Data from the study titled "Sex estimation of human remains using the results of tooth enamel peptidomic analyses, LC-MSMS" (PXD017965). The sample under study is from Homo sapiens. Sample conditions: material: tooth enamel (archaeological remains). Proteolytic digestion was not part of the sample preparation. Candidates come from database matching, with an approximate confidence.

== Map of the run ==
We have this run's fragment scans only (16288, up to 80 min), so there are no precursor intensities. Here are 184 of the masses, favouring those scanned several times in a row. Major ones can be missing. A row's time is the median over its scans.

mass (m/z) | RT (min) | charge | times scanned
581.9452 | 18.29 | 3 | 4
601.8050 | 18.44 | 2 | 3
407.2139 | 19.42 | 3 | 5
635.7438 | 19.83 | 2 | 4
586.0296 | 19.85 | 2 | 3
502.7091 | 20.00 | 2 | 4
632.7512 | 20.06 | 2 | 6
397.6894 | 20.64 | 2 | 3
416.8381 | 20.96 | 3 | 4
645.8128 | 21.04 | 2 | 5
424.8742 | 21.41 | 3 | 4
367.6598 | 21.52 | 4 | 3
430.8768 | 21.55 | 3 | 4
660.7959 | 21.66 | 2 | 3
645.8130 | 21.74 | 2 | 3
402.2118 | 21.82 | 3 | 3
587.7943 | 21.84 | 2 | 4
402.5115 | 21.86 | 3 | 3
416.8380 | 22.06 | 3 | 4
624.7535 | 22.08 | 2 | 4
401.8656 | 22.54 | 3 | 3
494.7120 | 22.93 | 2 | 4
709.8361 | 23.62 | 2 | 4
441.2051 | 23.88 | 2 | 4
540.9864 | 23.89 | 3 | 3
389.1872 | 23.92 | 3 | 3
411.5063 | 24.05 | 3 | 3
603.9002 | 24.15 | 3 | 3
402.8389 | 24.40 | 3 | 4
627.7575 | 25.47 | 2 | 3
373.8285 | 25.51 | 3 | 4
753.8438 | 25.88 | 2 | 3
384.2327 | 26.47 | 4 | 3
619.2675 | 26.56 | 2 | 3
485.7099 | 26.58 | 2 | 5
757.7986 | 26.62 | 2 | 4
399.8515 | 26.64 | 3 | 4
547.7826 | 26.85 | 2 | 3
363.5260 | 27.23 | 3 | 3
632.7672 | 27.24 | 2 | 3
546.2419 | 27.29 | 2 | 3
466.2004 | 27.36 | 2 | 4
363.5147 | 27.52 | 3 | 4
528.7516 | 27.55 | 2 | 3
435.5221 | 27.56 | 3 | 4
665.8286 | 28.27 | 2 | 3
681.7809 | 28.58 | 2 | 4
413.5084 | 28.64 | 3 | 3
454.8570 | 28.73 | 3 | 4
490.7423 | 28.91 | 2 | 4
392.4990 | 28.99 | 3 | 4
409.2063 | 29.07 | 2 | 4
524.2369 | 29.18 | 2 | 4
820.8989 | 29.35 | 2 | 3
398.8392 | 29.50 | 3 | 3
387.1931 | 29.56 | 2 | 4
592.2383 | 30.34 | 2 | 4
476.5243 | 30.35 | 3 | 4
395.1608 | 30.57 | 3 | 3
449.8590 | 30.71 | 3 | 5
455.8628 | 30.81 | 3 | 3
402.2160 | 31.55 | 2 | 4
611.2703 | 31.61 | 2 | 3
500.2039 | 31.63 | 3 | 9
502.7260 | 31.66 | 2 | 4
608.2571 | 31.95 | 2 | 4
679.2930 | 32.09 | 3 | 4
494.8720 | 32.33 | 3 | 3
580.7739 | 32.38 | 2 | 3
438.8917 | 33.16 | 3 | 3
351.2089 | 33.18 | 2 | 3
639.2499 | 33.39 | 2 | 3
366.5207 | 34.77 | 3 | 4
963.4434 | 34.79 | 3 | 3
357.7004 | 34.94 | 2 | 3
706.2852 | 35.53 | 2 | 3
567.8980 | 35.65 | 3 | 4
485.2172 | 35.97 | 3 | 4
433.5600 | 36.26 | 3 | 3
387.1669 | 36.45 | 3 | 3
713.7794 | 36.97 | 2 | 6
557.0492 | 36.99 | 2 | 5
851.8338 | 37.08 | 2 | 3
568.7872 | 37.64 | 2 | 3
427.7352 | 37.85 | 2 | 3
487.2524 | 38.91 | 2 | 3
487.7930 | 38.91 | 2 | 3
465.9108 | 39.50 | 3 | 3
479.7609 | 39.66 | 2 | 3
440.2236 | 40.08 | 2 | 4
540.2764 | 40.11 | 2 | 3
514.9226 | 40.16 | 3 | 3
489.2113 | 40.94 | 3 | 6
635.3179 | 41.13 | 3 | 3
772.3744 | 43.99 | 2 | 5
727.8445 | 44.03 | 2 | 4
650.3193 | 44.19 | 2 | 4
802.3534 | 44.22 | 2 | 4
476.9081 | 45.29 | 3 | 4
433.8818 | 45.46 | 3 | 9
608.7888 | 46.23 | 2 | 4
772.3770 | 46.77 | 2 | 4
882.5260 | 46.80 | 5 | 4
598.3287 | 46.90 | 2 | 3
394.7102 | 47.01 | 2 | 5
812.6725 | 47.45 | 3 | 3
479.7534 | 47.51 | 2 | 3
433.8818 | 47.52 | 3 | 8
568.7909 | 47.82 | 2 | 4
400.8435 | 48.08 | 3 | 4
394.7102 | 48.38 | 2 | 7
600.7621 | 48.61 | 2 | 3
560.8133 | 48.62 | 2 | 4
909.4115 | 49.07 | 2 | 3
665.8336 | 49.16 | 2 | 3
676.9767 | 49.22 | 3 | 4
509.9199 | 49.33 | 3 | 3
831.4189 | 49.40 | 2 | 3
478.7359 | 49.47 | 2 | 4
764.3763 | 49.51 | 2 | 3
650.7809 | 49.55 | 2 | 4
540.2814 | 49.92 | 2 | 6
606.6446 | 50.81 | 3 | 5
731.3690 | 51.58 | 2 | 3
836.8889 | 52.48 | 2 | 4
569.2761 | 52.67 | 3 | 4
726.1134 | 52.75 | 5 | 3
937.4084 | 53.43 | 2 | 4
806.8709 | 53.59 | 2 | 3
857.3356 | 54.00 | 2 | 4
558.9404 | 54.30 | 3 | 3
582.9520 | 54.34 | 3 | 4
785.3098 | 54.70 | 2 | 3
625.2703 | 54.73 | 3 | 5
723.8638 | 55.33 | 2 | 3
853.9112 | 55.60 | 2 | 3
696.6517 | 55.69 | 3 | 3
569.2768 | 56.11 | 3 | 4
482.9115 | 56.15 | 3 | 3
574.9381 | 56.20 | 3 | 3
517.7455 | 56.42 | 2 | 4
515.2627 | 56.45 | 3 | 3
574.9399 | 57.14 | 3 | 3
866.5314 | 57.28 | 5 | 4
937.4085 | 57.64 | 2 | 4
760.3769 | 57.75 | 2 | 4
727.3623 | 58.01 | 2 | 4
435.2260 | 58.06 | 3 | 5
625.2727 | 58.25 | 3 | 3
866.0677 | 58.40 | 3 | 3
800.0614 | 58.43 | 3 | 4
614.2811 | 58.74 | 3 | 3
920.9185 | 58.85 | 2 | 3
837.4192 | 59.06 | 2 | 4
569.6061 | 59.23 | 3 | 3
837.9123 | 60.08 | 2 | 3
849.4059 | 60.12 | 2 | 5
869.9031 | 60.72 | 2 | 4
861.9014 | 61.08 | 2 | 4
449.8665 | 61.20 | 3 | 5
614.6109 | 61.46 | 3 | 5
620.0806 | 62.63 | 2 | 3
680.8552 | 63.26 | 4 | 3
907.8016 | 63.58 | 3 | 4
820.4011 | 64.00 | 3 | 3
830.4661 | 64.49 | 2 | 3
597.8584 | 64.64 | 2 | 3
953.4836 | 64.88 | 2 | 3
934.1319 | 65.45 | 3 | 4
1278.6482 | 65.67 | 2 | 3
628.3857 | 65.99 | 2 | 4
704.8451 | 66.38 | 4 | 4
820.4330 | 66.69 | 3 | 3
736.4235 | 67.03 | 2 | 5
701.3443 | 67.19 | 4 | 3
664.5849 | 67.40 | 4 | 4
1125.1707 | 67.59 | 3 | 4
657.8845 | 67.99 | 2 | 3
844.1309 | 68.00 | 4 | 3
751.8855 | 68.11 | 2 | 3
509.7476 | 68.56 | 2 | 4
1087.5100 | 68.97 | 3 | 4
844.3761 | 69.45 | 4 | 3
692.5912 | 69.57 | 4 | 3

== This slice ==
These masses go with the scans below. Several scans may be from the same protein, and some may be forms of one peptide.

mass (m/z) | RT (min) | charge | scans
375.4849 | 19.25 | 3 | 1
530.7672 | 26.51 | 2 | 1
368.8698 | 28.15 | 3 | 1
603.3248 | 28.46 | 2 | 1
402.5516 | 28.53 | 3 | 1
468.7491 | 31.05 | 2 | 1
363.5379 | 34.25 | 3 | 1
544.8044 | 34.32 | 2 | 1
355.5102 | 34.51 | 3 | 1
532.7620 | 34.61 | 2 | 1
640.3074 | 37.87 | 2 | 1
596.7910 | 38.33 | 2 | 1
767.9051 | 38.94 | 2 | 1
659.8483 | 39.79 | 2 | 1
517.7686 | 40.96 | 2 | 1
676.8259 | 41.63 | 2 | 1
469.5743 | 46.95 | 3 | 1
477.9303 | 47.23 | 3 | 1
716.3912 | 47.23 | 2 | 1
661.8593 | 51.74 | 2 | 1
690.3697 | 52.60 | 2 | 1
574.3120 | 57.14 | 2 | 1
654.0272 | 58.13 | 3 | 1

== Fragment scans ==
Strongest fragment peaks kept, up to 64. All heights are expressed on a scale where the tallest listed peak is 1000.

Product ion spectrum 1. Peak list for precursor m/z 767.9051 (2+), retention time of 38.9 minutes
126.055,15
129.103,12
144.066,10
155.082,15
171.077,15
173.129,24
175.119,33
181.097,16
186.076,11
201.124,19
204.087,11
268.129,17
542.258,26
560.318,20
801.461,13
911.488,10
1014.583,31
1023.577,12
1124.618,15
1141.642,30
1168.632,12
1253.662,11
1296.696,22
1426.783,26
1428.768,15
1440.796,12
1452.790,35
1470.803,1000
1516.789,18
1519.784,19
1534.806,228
Ranking:
  SLETM[Oxidation]RQLGSLQR [probable]
Source protein: Ameloblastin (AMBN, Q9NP70)
Fragment assignments: y1 175.119 | y5 560.318 | y7 801.461 | b2 201.124 | y10-CH4SO 1141.642 | b8-CH4SO 911.488 | b11-CH4SO 1168.632 | b12-CH4SO 1296.696 | a2 173.129 | precursor 1534.806

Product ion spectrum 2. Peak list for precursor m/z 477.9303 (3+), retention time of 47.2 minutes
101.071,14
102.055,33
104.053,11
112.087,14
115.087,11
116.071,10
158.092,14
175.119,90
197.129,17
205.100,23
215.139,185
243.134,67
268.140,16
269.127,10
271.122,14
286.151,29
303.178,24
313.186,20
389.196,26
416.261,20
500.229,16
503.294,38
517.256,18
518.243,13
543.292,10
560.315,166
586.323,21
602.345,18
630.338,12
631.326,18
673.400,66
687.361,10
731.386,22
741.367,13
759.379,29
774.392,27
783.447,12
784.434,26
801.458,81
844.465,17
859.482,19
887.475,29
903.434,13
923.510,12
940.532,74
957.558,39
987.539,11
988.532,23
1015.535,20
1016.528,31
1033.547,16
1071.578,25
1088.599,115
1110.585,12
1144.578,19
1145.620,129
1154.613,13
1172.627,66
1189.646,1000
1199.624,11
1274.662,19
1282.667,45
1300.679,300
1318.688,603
Relative to scan 1, the neutral mass is about 103.03 Da lighter. Recurring here: that scan's y1, y5 and y7.
Ranking:
  LETMRQLGSLQR [confident]
Source protein: Ameloblastin (AMBN, Q9NP70)
Fragment assignments: y1 175.119 | y2 303.178 | y3 416.261 | y4 503.294 | y5 560.315 | y6 673.400 | y7 801.458 | y8 957.558 | y9 1088.599 | y10 1189.646 | y11 1318.688 | b2 243.134 | b5 631.326 | b6 759.379 | b9 1016.528 | y1-NH3 158.092 | y2-NH3 286.151 | y5-NH3 543.292 | y7-H2O 783.447 | y7-NH3 784.434 | y8-NH3 940.532 | y9-NH3 1071.578 | y10-NH3 1172.627 | y10-H2O 2+ 586.323 | y11-H2O 1300.679 | b6-H2O 741.367 | a2 215.139 | a6 731.386 | internal TMR 389.196 | internal TMRQ 517.256 | internal ETMR 518.243 | imm(Q) 101.071 | imm(E) 102.055 | imm(M) 104.053 | imm(R-NH3) 112.087

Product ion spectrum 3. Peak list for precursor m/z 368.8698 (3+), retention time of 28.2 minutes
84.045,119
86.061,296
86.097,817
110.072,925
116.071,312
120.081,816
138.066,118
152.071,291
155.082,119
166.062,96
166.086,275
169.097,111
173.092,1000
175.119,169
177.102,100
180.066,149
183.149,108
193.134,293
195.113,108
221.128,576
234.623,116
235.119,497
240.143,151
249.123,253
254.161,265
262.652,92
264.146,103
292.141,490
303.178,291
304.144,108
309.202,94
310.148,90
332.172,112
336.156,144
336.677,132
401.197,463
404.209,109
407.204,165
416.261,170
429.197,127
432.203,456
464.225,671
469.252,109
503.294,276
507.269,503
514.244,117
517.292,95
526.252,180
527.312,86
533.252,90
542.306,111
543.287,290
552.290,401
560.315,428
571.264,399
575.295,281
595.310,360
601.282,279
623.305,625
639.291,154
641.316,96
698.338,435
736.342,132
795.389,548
Compared with scan 2, the neutral mass is about 327.18 Da lighter. Shared peaks include scan 2's y1, y2, y3, y4 and y5. Moved by the same mass: scan 2's b5 to 304.144 (b2 here), b6 to 432.203 (b3 here).
Ranking:
  M[Oxidation]RQLGSLQR [confident]
Source protein: Ameloblastin (AMBN, Q9NP70)
Fragment assignments: y1 175.119 | y2 303.178 | y3 416.261 | y4 503.294 | y5 560.315 | b2 304.144 | b3 432.203 | y5-H2O 542.306 | y5-NH3 543.287 | a3 404.209 | imm(Q-NH3) 84.045 | imm(L/I) 86.097

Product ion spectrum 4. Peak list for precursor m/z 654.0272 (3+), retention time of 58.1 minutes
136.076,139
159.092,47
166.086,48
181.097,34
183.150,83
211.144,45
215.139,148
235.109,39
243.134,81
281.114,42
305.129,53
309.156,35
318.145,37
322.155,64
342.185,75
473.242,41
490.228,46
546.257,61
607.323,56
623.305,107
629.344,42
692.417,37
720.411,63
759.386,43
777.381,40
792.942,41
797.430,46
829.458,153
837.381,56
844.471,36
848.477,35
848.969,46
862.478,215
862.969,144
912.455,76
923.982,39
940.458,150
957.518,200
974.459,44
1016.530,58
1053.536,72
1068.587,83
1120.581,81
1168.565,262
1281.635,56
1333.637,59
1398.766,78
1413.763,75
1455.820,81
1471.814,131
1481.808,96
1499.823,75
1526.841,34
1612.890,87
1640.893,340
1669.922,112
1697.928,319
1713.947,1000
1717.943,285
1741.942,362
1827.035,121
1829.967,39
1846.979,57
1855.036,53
Relative to scan 2, the neutral mass is about 528.29 Da heavier. The peaks in common include scan 2's b2, b6 and b9. Shifted by that mass: that scan's y10 to 1717.943 (y15 here), y11 to 1846.979 (y16 here).
Ranking:
  LETMRQLGSLQRLNTLS [confident]
Source protein: Ameloblastin (AMBN, Q9NP70)
Fragment assignments: y15 1717.943 | y16 1846.979 | y16 2+ 923.982 | b2 243.134 | b6 759.386 | b9 1016.530 | b11 2+ 629.344 | b12 1413.763 | b13 1526.841 | b14 1640.893 | b15 1741.942 | b16 1855.036 | y16-NH3 1829.967 | b8-NH3 912.455 | b15-H2O 2+ 862.478 | b15-NH3 2+ 862.969 | a2 215.139 | a14 1612.890 | a15 1713.947 | a16 1827.035

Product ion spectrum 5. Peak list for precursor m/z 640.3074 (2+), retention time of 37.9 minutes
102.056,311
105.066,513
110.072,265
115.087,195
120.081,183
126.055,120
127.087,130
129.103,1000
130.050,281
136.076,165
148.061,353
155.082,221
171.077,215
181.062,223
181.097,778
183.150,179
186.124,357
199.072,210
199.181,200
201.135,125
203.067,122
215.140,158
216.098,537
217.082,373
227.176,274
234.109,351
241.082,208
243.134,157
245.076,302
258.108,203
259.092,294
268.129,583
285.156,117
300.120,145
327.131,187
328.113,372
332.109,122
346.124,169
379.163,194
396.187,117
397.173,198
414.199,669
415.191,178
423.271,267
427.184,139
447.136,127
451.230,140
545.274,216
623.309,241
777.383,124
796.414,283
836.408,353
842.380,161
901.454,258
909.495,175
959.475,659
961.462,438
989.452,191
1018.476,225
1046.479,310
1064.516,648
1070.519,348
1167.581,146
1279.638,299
Ranking:
  SQYSRYGFGKS [confident]
Source protein: Ameloblastin (AMBN, Q9NP70)
Fragment assignments: y8 901.454 | y8 2+ 451.230 | y9 1064.516 | b2 216.098 | b3 379.163 | b7 842.380 | b8 989.452 | b9 1046.479 | y7-H2O 796.414 | b2-NH3 199.072 | a9 1018.476 | imm(F) 120.081 | imm(Y) 136.076

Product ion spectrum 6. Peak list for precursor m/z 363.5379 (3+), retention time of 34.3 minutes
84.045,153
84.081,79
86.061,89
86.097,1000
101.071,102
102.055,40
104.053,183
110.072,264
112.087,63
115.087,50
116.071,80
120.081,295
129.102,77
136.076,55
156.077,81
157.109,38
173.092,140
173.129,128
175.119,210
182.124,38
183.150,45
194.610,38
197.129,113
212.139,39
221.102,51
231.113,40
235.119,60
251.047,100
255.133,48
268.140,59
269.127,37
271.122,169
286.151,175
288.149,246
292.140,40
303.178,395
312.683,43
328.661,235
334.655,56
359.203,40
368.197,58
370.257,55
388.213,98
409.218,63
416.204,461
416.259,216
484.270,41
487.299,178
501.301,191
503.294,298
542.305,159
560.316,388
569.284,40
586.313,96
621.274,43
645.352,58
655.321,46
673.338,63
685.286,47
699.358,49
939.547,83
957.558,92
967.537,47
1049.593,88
Against scan 3, this peptide measures about 16.00 Da lighter. Recurring here: that scan's y1, y2, y3, y4 and y5. Moved by the same mass: scan 3's b2 to 288.149, b3 to 416.204.
Ranking:
  MRQLGSLQR [confident]
Source protein: Ameloblastin (AMBN, Q9NP70)
Fragment assignments: y1 175.119 | y2 303.178 | y3 416.259 | y4 503.294 | y5 560.316 | y8 957.558 | b2 288.149 | b3 416.204 | b5 586.313 | y1-H2O 157.109 | y2-NH3 286.151 | y5-H2O 542.305 | y8-H2O 939.547 | b2-NH3 271.122 | b5-NH3 569.284 | b6-NH3 2+ 328.661 | a3 388.213 | imm(Q-NH3) 84.045 | imm(L/I) 86.097 | imm(Q) 101.071 | imm(M) 104.053 | imm(R-NH3) 112.087

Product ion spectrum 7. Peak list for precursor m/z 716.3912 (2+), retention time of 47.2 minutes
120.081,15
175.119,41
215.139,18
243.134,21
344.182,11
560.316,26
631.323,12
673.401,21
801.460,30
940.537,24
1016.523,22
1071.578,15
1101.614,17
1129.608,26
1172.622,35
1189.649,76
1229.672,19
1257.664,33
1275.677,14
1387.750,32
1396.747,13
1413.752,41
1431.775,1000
Same neutral mass as scan 2, at another charge and at about the same time. The peaks in common include that scan's b2, b5, b9, y1, y5, y6, y7 and y10.
Ranking:
  LETMRQLGSLQR [confident]
Source protein: Ameloblastin (AMBN, Q9NP70)
Fragment assignments: y1 175.119 | y5 560.316 | y6 673.401 | y7 801.460 | y10 1189.649 | b2 243.134 | b3 344.182 | b5 631.323 | b9 1016.523 | b10 1129.608 | b11 1257.664 | y8-NH3 940.537 | y9-NH3 1071.578 | y10-NH3 1172.622 | a2 215.139 | a10 1101.614 | a11 1229.672 | precursor 1431.775

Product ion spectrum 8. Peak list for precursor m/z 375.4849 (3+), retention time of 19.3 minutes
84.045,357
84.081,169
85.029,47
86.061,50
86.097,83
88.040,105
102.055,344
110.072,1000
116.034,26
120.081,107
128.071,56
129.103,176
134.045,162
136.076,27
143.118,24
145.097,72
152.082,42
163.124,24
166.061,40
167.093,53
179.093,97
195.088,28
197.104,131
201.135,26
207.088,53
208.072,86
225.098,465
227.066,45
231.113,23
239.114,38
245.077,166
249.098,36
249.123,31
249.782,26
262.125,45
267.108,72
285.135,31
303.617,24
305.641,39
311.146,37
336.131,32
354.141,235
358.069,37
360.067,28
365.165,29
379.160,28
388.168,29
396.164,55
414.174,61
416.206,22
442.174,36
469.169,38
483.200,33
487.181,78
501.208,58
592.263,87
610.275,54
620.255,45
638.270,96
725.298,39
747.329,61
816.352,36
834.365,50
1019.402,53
Ranking:
  SHEFHSHED [confident]
Source protein: Osteopontin (SPP1, P10451)
Fragment assignments: y1 134.045 | y4 487.181 | b2 225.098 | b3 354.141 | b4 501.208 | b5 638.270 | b6 725.298 | y1-H2O 116.034 | y2-H2O 245.077 | y4-H2O 469.169 | y5-H2O 2+ 303.617 | y8-H2O 1019.402 | b2-H2O 207.088 | b3-H2O 336.131 | b4-H2O 483.200 | b5-H2O 620.255 | a2 197.104 | a5 610.275 | internal HE-CO 239.114 | internal HE-H2O 249.098 | internal HE 267.108 | internal FH 285.135 | internal HEF-H2O 396.164 | internal HEF 414.174 | imm(E-H2O) 84.045 | imm(D) 88.040 | imm(E) 102.055 | imm(H) 110.072 | imm(F) 120.081

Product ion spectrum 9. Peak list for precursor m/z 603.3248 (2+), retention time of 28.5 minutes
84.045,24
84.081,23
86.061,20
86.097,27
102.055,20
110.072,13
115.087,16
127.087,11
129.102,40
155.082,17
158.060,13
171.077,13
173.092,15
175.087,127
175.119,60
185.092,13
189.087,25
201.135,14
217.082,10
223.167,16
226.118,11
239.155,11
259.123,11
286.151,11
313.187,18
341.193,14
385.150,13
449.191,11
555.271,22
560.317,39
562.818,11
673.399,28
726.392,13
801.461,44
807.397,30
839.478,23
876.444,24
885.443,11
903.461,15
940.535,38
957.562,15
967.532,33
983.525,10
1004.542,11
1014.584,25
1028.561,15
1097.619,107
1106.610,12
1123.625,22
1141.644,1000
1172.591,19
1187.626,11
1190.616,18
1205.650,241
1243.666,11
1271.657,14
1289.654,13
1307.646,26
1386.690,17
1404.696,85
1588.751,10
Relative to scan 1, the neutral mass is about 329.16 Da lighter. Shared peaks include that scan's y1, y5 and y7.
Ranking:
  TM[Oxidation]RQLGSLQR [probable]
Source protein: Ameloblastin (AMBN, Q9NP70)
Fragment assignments: y1 175.119 | y5 560.317 | y6 673.399 | y7 801.461 | y8 957.562 | y2-NH3 286.151 | y8-NH3 940.535 | b2-CH4SO 185.092 | b3-CH4SO 341.193 | b7-CH4SO 726.392 | b8-CH4SO 839.478 | b9-CH4SO 967.532 | precursor 1205.650 | imm(Q-NH3) 84.045 | imm(L/I) 86.097

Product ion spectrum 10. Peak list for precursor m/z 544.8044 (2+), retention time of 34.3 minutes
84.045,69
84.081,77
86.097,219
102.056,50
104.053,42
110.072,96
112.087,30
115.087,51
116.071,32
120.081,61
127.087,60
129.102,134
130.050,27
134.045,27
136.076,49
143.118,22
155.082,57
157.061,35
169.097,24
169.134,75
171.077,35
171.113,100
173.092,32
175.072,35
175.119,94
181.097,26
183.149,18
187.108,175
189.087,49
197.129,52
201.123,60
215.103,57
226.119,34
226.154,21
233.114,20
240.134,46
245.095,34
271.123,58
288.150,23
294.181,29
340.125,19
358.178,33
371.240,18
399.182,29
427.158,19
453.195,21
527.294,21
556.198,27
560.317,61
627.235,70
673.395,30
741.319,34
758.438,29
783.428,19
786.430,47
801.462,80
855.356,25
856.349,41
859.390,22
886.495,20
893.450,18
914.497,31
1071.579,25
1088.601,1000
Same neutral mass as scan 6, at another charge and at about the same time. Shared peaks include that scan's b2, y1 and y5.
Ranking:
  MRQLGSLQR [confident]
Source protein: Ameloblastin (AMBN, Q9NP70)
Fragment assignments: y1 175.119 | y5 560.317 | y6 673.395 | y7 801.462 | b2 288.150 | b7 786.430 | b8 914.497 | b2-NH3 271.123 | b3-NH3 399.182 | a7 758.438 | a8 886.495 | precursor 1088.601 | imm(Q-NH3) 84.045 | imm(L/I) 86.097 | imm(M) 104.053 | imm(R-NH3) 112.087

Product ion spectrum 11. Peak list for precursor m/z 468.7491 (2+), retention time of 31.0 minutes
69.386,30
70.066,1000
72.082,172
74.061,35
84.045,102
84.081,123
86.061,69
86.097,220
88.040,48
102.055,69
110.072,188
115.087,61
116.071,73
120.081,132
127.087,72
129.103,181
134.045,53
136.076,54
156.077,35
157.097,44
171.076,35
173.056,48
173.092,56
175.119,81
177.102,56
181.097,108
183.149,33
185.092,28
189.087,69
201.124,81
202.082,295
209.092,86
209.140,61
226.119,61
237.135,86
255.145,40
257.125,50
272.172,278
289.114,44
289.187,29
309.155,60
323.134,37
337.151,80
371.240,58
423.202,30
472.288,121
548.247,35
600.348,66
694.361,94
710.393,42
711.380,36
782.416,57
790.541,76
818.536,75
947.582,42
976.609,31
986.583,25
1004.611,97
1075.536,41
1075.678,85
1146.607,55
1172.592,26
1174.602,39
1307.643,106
Ranking:
  [Gln->pyro-Glu]-QPQQTVPR [confident]
Source protein: Odontogenic ameloblast-associated protein (ODAM, A1E959)
Fragment assignments: y1 175.119 | y2 272.172 | y3 371.240 | y4 472.288 | y5 600.348 | b2 209.092 | b3 337.151 | y2-NH3 255.145 | y6-H2O 710.393 | y6-NH3 711.380 | b5-H2O 548.247 | a1 84.045 | a2 181.097 | a3 309.155 | internal TV 201.124 | internal PQ 226.119 | internal QQ 257.125 | imm(P) 70.066 | imm(V) 72.082 | imm(T) 74.061

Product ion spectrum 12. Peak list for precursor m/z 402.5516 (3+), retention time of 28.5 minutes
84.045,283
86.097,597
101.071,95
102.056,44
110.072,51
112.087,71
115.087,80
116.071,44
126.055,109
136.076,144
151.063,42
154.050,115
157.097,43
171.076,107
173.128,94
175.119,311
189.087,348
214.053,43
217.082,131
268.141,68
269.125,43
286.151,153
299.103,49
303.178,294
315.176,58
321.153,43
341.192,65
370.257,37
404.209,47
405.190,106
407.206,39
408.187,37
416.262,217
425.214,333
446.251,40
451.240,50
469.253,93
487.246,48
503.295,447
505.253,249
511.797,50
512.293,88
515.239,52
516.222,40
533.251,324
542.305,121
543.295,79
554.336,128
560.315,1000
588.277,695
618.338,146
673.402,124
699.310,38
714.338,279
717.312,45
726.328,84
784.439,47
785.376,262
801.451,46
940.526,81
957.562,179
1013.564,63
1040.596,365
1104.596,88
The same neutral mass as scan 9, in a different charge state and at about the same time. Recurring here: that scan's y1, y5, y6, y7 and y8.
Ranking:
  TM[Oxidation]RQLGSLQR [confident]
Source protein: Ameloblastin (AMBN, Q9NP70)
Fragment assignments: y1 175.119 | y2 303.178 | y3 416.262 | y4 503.295 | y5 560.315 | y6 673.402 | y7 801.451 | y8 957.562 | y9 1104.596 | b3 405.190 | b4 533.251 | y2-NH3 286.151 | y5-H2O 542.305 | y5-NH3 543.295 | y7-NH3 784.439 | y8-NH3 940.526 | y9-CH4SO 1040.596 | b3-CH4SO 341.192 | b4-CH4SO 469.253 | b4-H2O 515.239 | b4-NH3 516.222 | a4 505.253 | imm(Q-NH3) 84.045 | imm(L/I) 86.097 | imm(Q) 101.071 | imm(R-NH3) 112.087

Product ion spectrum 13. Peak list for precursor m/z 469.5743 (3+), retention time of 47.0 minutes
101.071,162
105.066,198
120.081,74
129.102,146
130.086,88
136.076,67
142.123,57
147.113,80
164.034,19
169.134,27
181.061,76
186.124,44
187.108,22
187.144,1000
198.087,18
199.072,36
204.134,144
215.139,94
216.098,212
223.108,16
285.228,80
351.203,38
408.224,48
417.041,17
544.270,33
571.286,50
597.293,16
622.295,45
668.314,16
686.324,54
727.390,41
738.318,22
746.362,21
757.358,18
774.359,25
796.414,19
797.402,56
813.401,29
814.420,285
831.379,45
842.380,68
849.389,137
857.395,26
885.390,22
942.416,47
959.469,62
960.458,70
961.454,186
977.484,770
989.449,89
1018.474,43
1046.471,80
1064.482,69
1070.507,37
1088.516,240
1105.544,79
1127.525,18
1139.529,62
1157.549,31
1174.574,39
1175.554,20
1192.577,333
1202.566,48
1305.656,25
Ranking:
  TLSQYSRYGFGK [confident]
Source protein: Ameloblastin (AMBN, Q9NP70)
Fragment assignments: y1 147.113 | y2 204.134 | y3 351.203 | y4 408.224 | y5 571.286 | y6 727.390 | y7 814.420 | y8 977.484 | y9 1105.544 | y10 1192.577 | y11 1305.656 | b2 215.139 | y1-H2O 129.102 | y1-NH3 130.086 | y2-H2O 186.124 | y2-NH3 187.108 | y7-H2O 796.414 | y7-NH3 797.402 | y8-H2O 959.469 | y8-NH3 960.458 | y9-NH3 1088.516 | y9-H2O 2+ 544.270 | y10-H2O 1174.574 | y10-NH3 1175.554 | b11-NH3 2+ 622.295 | a2 187.144 | internal SQ-H2O 198.087 | internal SQ 216.098 | imm(Q) 101.071 | imm(F) 120.081 | imm(Y) 136.076

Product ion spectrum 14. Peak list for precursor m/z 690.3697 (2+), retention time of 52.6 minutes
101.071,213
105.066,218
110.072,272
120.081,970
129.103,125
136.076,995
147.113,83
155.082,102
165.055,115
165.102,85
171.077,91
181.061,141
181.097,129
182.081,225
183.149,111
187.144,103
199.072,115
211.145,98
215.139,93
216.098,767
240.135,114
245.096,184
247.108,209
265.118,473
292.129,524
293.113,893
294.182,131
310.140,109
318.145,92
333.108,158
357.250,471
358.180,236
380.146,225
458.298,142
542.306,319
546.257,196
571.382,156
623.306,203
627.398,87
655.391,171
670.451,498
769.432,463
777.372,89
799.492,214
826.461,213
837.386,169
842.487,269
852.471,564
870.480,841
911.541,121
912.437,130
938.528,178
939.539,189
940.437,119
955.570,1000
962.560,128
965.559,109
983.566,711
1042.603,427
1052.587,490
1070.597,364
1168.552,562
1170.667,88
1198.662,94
Ranking:
  GSLQRLNTLSQY [confident]
Source protein: Ameloblastin (AMBN, Q9NP70)
Fragment assignments: y1 182.081 | y2 310.140 | b5 542.306 | b6 655.391 | b7 769.432 | b8 870.480 | b9 983.566 | b10 1070.597 | b11 1198.662 | y2-H2O 292.129 | y2-NH3 293.113 | y3-NH3 380.146 | b3-H2O 240.135 | b8-H2O 852.471 | b9-H2O 965.559 | b10-H2O 1052.587 | a6 627.398 | a8 842.487 | a9 955.570 | a10 1042.603 | a11 1170.667 | imm(Q) 101.071 | imm(Y) 136.076

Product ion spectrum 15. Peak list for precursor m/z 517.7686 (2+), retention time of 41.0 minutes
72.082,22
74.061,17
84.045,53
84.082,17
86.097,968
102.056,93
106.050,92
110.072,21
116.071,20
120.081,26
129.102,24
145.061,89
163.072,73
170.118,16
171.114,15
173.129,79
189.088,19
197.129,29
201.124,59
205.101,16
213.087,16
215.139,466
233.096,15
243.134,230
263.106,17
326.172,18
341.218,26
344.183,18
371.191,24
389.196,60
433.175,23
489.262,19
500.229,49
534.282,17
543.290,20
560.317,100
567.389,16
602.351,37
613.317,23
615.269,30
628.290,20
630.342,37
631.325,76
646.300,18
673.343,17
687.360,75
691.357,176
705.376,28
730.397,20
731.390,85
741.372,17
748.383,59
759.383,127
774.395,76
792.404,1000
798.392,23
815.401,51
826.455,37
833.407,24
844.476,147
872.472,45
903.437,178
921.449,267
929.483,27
Relative to scan 7, the neutral mass is about 397.25 Da lighter. The peaks in common include scan 7's b2, b3 and b5. Shifted by that mass: scan 7's y5 to 163.072 (y2 here), y10 to 792.404 (y7 here).
Ranking:
  LETMRQLGS [confident]
Source protein: Ameloblastin (AMBN, Q9NP70)
Fragment assignments: y1 106.050 | y2 163.072 | y5 560.317 | y6 691.357 | y7 792.404 | y8 921.449 | b2 243.134 | b3 344.183 | b5 631.325 | b6 759.383 | b7 872.472 | b8 929.483 | y2-H2O 145.061 | y5-NH3 543.290 | y6-H2O 673.343 | y7-H2O 774.395 | y8-H2O 903.437 | b3-H2O 326.172 | b5-H2O 613.317 | b6-H2O 741.372 | b6-H2O 2+ 371.191 | a2 215.139 | a6 731.390 | a7 844.476 | internal LG 171.114 | internal TM-CO 205.101 | internal TM 233.096 | internal TMR 389.196 | imm(T) 74.061 | imm(E-H2O) 84.045 | imm(L/I) 86.097 | imm(E) 102.056

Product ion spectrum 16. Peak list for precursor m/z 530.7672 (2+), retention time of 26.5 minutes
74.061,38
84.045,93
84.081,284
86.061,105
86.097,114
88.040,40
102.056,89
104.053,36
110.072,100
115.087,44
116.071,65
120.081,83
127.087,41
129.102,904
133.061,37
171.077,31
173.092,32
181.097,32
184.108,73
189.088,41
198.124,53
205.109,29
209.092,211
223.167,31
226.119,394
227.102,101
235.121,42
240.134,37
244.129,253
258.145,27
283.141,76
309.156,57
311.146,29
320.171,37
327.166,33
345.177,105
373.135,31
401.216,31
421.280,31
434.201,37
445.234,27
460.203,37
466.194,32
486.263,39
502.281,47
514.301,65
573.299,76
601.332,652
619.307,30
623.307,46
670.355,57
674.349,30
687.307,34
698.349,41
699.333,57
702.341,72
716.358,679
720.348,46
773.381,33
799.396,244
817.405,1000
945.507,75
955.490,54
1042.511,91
Ranking:
  DKTDSLREP [confident]
Source protein: Odontogenic ameloblast-associated protein (ODAM, A1E959)
Fragment assignments: y1 116.071 | y3 401.216 | y4 514.301 | y5 601.332 | y6 716.358 | y7 817.405 | y8 945.507 | b2 244.129 | b3 345.177 | b4 460.203 | y6-H2O 698.349 | y6-NH3 699.333 | b2-H2O 226.119 | b2-NH3 227.102 | b3-H2O 327.166 | b7-NH3 799.396 | a1 88.040 | imm(T) 74.061 | imm(E-H2O) 84.045 | imm(K-NH3) 84.081 | imm(L/I) 86.097 | imm(E) 102.056

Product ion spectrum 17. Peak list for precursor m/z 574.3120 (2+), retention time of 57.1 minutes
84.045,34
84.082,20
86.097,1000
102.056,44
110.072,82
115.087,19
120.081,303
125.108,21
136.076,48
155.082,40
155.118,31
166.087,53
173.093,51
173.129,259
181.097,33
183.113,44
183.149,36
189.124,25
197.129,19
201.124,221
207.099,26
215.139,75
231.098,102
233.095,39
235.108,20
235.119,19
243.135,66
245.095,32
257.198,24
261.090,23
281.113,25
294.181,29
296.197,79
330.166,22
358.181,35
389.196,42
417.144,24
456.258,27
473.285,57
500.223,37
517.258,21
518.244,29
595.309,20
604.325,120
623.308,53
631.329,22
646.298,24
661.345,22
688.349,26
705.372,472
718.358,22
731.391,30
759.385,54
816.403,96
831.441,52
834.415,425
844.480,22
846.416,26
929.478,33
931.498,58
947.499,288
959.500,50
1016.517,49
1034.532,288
Ranking:
  LSLETMRQLG [confident]
Source protein: Ameloblastin (AMBN, Q9NP70)
Fragment assignments: y2 189.124 | y4 473.285 | y5 604.325 | y6 705.372 | y7 834.415 | y8 947.499 | y9 1034.532 | b2 201.124 | b7 831.441 | b8 959.500 | y4-NH3 456.258 | y6-NH3 688.349 | y7-H2O 816.403 | y9-H2O 1016.517 | b2-H2O 183.113 | b3-H2O 296.197 | a2 173.129 | internal LE-CO 215.139 | internal ET 231.098 | internal TM 233.095 | internal LE 243.135 | internal SLE 330.166 | internal TMR 389.196 | internal TMRQ 517.258 | internal ETMR 518.244 | imm(E-H2O) 84.045 | imm(L/I) 86.097 | imm(E) 102.056

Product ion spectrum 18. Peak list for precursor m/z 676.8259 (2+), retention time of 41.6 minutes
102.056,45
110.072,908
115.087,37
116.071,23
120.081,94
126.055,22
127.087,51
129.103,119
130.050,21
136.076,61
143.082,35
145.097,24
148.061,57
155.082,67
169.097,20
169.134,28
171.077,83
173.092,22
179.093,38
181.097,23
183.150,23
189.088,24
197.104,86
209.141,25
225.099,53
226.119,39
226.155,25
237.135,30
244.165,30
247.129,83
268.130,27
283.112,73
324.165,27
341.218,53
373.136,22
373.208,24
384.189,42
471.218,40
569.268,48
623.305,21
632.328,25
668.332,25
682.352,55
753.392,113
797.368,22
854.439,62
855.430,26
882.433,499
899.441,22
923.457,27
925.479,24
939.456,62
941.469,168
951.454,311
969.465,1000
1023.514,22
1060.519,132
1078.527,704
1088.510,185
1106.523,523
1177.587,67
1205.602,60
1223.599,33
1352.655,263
Ranking:
  [Gln->pyro-Glu]-QEATRLAESHVE [confident]
Source protein: Laminin subunit gamma-2 (LAMC2, Q13753)
Fragment assignments: y1 148.061 | y2 247.129 | y3 384.189 | y4 471.218 | b5 569.268 | b6 682.352 | b7 753.392 | b8 882.433 | b9 969.465 | b10 1106.523 | b11 1205.602 | y1-H2O 130.050 | y8-NH3 923.457 | y9-H2O 1023.514 | y11-H2O 1223.599 | b9-H2O 951.454 | b10-H2O 1088.510 | a8 854.439 | a9 941.469 | a10 1078.527 | internal AT-CO 145.097 | internal AT-H2O 155.082 | internal AT 173.092 | internal SH-CO 197.104 | internal HV-CO 209.141 | internal SH 225.099 | internal HV 237.135 | internal SHV 324.165 | imm(E) 102.056 | imm(H) 110.072

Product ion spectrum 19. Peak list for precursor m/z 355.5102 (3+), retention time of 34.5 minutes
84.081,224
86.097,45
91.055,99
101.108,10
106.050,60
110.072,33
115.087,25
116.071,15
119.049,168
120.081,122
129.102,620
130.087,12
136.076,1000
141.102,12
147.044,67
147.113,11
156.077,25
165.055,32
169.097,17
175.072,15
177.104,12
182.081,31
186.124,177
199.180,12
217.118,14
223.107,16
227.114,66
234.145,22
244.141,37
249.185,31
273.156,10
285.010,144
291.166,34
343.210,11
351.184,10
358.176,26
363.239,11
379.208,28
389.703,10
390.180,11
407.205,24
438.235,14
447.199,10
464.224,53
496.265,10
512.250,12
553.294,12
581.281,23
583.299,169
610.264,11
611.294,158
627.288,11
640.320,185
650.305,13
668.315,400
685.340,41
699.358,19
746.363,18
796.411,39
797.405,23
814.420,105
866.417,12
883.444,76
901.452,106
Ranking:
  YSRYGFGKS [confident]
Source protein: Ameloblastin (AMBN, Q9NP70)
Fragment assignments: y1 106.050 | y2 234.145 | y3 291.166 | y4 438.235 | y7 814.420 | y8 901.452 | b3 407.205 | b5 627.288 | y2-NH3 217.118 | y3-H2O 273.156 | y7-H2O 796.411 | y8-H2O 883.444 | b3-NH3 390.180 | b5-NH3 610.264 | a2 223.107 | a3 379.208 | internal SRYG 464.224 | imm(K-NH3) 84.081 | imm(K) 101.108 | imm(F) 120.081 | imm(Y) 136.076

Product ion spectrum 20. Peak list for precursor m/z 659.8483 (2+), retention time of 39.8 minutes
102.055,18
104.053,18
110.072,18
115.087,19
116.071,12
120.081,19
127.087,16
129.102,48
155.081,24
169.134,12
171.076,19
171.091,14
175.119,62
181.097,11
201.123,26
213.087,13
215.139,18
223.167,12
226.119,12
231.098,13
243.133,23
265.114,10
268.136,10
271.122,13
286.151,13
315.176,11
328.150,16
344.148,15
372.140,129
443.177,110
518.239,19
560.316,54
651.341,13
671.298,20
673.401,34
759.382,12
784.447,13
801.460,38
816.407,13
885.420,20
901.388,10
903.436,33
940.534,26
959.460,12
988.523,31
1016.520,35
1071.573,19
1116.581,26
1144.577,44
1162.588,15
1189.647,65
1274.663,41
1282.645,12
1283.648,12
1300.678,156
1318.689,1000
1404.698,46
Relative to scan 7, this peptide measures about 113.09 Da lighter. Recurring here: that scan's y1, y5, y6, y7 and y10. Shifted by that mass: scan 7's b3 to 231.098 (b2 here), b5 to 518.239 (b4 here), b9 to 903.436 (b8 here), b10 to 1016.520 (b9 here), b11 to 1144.577 (b10 here).
Ranking:
  ETMRQLGSLQR [confident]
Source protein: Ameloblastin (AMBN, Q9NP70)
Fragment assignments: y1 175.119 | y5 560.316 | y6 673.401 | y7 801.460 | y10 1189.647 | b2 231.098 | b4 518.239 | b6 759.382 | b7 816.407 | b8 903.436 | b9 1016.520 | b10 1144.577 | y2-NH3 286.151 | y8-NH3 940.534 | y9-NH3 1071.573 | b2-H2O 213.087 | b8-H2O 885.420 | a1 102.055 | a9 988.523 | a10 1116.581 | precursor-NH3 2+ 651.341 | precursor 1318.689 | imm(M) 104.053

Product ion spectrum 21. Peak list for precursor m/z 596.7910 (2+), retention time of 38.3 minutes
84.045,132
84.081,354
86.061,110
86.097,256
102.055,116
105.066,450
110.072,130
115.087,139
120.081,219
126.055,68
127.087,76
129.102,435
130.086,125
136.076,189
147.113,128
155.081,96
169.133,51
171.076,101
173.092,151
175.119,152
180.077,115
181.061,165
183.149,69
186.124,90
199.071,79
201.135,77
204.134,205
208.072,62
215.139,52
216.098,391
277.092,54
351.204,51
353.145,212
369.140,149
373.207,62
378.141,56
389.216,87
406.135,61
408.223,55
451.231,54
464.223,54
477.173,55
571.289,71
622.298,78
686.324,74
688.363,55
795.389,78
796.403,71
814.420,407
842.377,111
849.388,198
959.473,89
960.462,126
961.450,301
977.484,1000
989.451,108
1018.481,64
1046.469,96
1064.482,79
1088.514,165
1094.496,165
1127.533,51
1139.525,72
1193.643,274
Relative to scan 5, the neutral mass is about 87.03 Da lighter. Recurring here: scan 5's b2, b7, b8 and b9. Shifted by that mass: scan 5's y8 to 814.420 (y7 here), y9 to 977.484 (y8 here).
Ranking:
  SQYSRYGFGK [confident]
Source protein: Ameloblastin (AMBN, Q9NP70)
Fragment assignments: y1 147.113 | y2 204.134 | y3 351.204 | y4 408.223 | y5 571.289 | y7 814.420 | y8 977.484 | b2 216.098 | b5 622.298 | b7 842.377 | b8 989.451 | b9 1046.469 | y1-H2O 129.102 | y1-NH3 130.086 | y2-H2O 186.124 | y7-H2O 796.403 | y8-H2O 959.473 | y8-NH3 960.462 | y9-NH3 1088.514 | b2-NH3 199.071 | a8 961.450 | a9 1018.481 | internal SRYG 464.223 | imm(Q-NH3) 84.045 | imm(K-NH3) 84.081 | imm(F) 120.081 | imm(Y) 136.076

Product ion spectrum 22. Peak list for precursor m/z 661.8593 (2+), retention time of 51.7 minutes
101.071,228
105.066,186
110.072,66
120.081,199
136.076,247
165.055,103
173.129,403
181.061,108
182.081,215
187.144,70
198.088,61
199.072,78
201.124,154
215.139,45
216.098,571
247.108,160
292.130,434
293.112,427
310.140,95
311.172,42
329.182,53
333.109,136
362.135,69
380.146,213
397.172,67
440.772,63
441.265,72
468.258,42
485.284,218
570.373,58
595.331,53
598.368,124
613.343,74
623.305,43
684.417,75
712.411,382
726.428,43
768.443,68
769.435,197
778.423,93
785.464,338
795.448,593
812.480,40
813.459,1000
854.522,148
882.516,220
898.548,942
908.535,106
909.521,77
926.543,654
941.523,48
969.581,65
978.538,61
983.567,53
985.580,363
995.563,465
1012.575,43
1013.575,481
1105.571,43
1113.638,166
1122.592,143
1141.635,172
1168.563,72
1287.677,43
Compared with scan 14, this peptide measures about 57.02 Da lighter. Recurring here: scan 14's y1 and y2. Shifted by that mass: that scan's b5 to 485.284 (b4 here), b6 to 598.368 (b5 here), b7 to 712.411 (b6 here), b8 to 813.459 (b7 here), b9 to 926.543 (b8 here).
Ranking:
  SLQRLNTLSQY [confident]
Source protein: Ameloblastin (AMBN, Q9NP70)
Fragment assignments: y1 182.081 | y2 310.140 | y3 397.172 | y9 1122.592 | b2 201.124 | b3 329.182 | b4 485.284 | b5 598.368 | b6 712.411 | b7 813.459 | b8 926.543 | b9 1013.575 | b10 1141.635 | y2-H2O 292.130 | y2-NH3 293.112 | y3-NH3 380.146 | y9-NH3 1105.571 | b3-H2O 311.172 | b4-NH3 468.258 | b7-H2O 795.448 | b8-H2O 908.535 | b8-NH3 909.521 | b9-H2O 995.563 | a2 173.129 | a5 570.373 | a6 684.417 | a7 785.464 | a8 898.548 | a9 985.580 | a10 1113.638 | internal TL-CO 187.144 | internal NT-H2O 198.088 | internal TL 215.139 | internal NT 216.098 | imm(Q) 101.071 | imm(Y) 136.076

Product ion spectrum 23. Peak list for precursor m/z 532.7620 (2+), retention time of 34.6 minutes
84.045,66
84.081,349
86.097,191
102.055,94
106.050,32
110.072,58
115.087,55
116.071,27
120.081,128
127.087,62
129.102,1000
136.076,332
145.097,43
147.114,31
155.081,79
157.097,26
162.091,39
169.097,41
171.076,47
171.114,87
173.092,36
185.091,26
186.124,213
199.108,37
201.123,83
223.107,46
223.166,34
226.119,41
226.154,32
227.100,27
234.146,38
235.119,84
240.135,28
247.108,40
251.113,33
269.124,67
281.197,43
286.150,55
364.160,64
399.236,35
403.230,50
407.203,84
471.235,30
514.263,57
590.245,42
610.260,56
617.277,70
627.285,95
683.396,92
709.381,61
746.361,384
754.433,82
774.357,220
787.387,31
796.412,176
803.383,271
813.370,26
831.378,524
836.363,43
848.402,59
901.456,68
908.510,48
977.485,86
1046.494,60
Same neutral mass as scan 19, in a different charge state and at about the same time. The peaks in common include that scan's b3, b5, y1, y2 and y8.
Ranking:
  YSRYGFGKS [confident]
Source protein: Ameloblastin (AMBN, Q9NP70)
Fragment assignments: y1 106.050 | y2 234.146 | y8 901.456 | b3 407.203 | b5 627.285 | b6 774.357 | b7 831.378 | y7-H2O 796.412 | b5-NH3 610.260 | b7-H2O 813.370 | b8-H2O 2+ 471.235 | a2 223.107 | a6 746.361 | a7 803.383 | imm(K-NH3) 84.081 | imm(F) 120.081 | imm(Y) 136.076

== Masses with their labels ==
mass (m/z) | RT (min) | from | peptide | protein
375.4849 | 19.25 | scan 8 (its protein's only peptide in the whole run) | SHEFHSHED | SPP1 (rests on one peptide)
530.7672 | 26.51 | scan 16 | DKTDSLREP | ODAM
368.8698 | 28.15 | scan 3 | M[Oxidation]RQLGSLQR | AMBN
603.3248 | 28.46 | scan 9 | TM[Oxidation]RQLGSLQR | AMBN
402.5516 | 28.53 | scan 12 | TM[Oxidation]RQLGSLQR | AMBN
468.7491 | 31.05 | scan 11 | [Gln->pyro-Glu]-QPQQTVPR | ODAM
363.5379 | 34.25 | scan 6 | MRQLGSLQR | AMBN
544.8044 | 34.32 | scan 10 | MRQLGSLQR | AMBN
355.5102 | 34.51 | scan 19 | YSRYGFGKS | AMBN
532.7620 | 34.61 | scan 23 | YSRYGFGKS | AMBN
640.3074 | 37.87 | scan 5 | SQYSRYGFGKS | AMBN
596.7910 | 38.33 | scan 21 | SQYSRYGFGK | AMBN
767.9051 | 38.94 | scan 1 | SLETM[Oxidation]RQLGSLQR | AMBN
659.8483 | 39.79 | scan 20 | ETMRQLGSLQR | AMBN
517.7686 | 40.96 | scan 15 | LETMRQLGS | AMBN
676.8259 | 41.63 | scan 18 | [Gln->pyro-Glu]-QEATRLAESHVE | LAMC2
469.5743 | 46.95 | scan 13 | TLSQYSRYGFGK | AMBN
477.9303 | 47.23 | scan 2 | LETMRQLGSLQR | AMBN
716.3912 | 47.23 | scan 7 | LETMRQLGSLQR | AMBN
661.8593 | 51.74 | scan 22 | SLQRLNTLSQY | AMBN
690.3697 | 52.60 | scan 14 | GSLQRLNTLSQY | AMBN
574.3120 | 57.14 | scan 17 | LSLETMRQLG | AMBN
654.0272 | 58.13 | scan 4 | LETMRQLGSLQRLNTLS | AMBN

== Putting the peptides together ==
- Scans 1, 2, 3, 4, 5, 6, 7, 9, 10, 12, 13, 14, 15, 17, 19, 20, 21, 22 and 23: 14 peptides of Ameloblastin (AMBN, Q9NP70). These scans cover residues 42-70 of its 447 residues.
- Scans 11 and 16: 2 peptides of Odontogenic ameloblast-associated protein (ODAM, A1E959). These scans cover residues 156-163 and 271-279 of its 279 residues.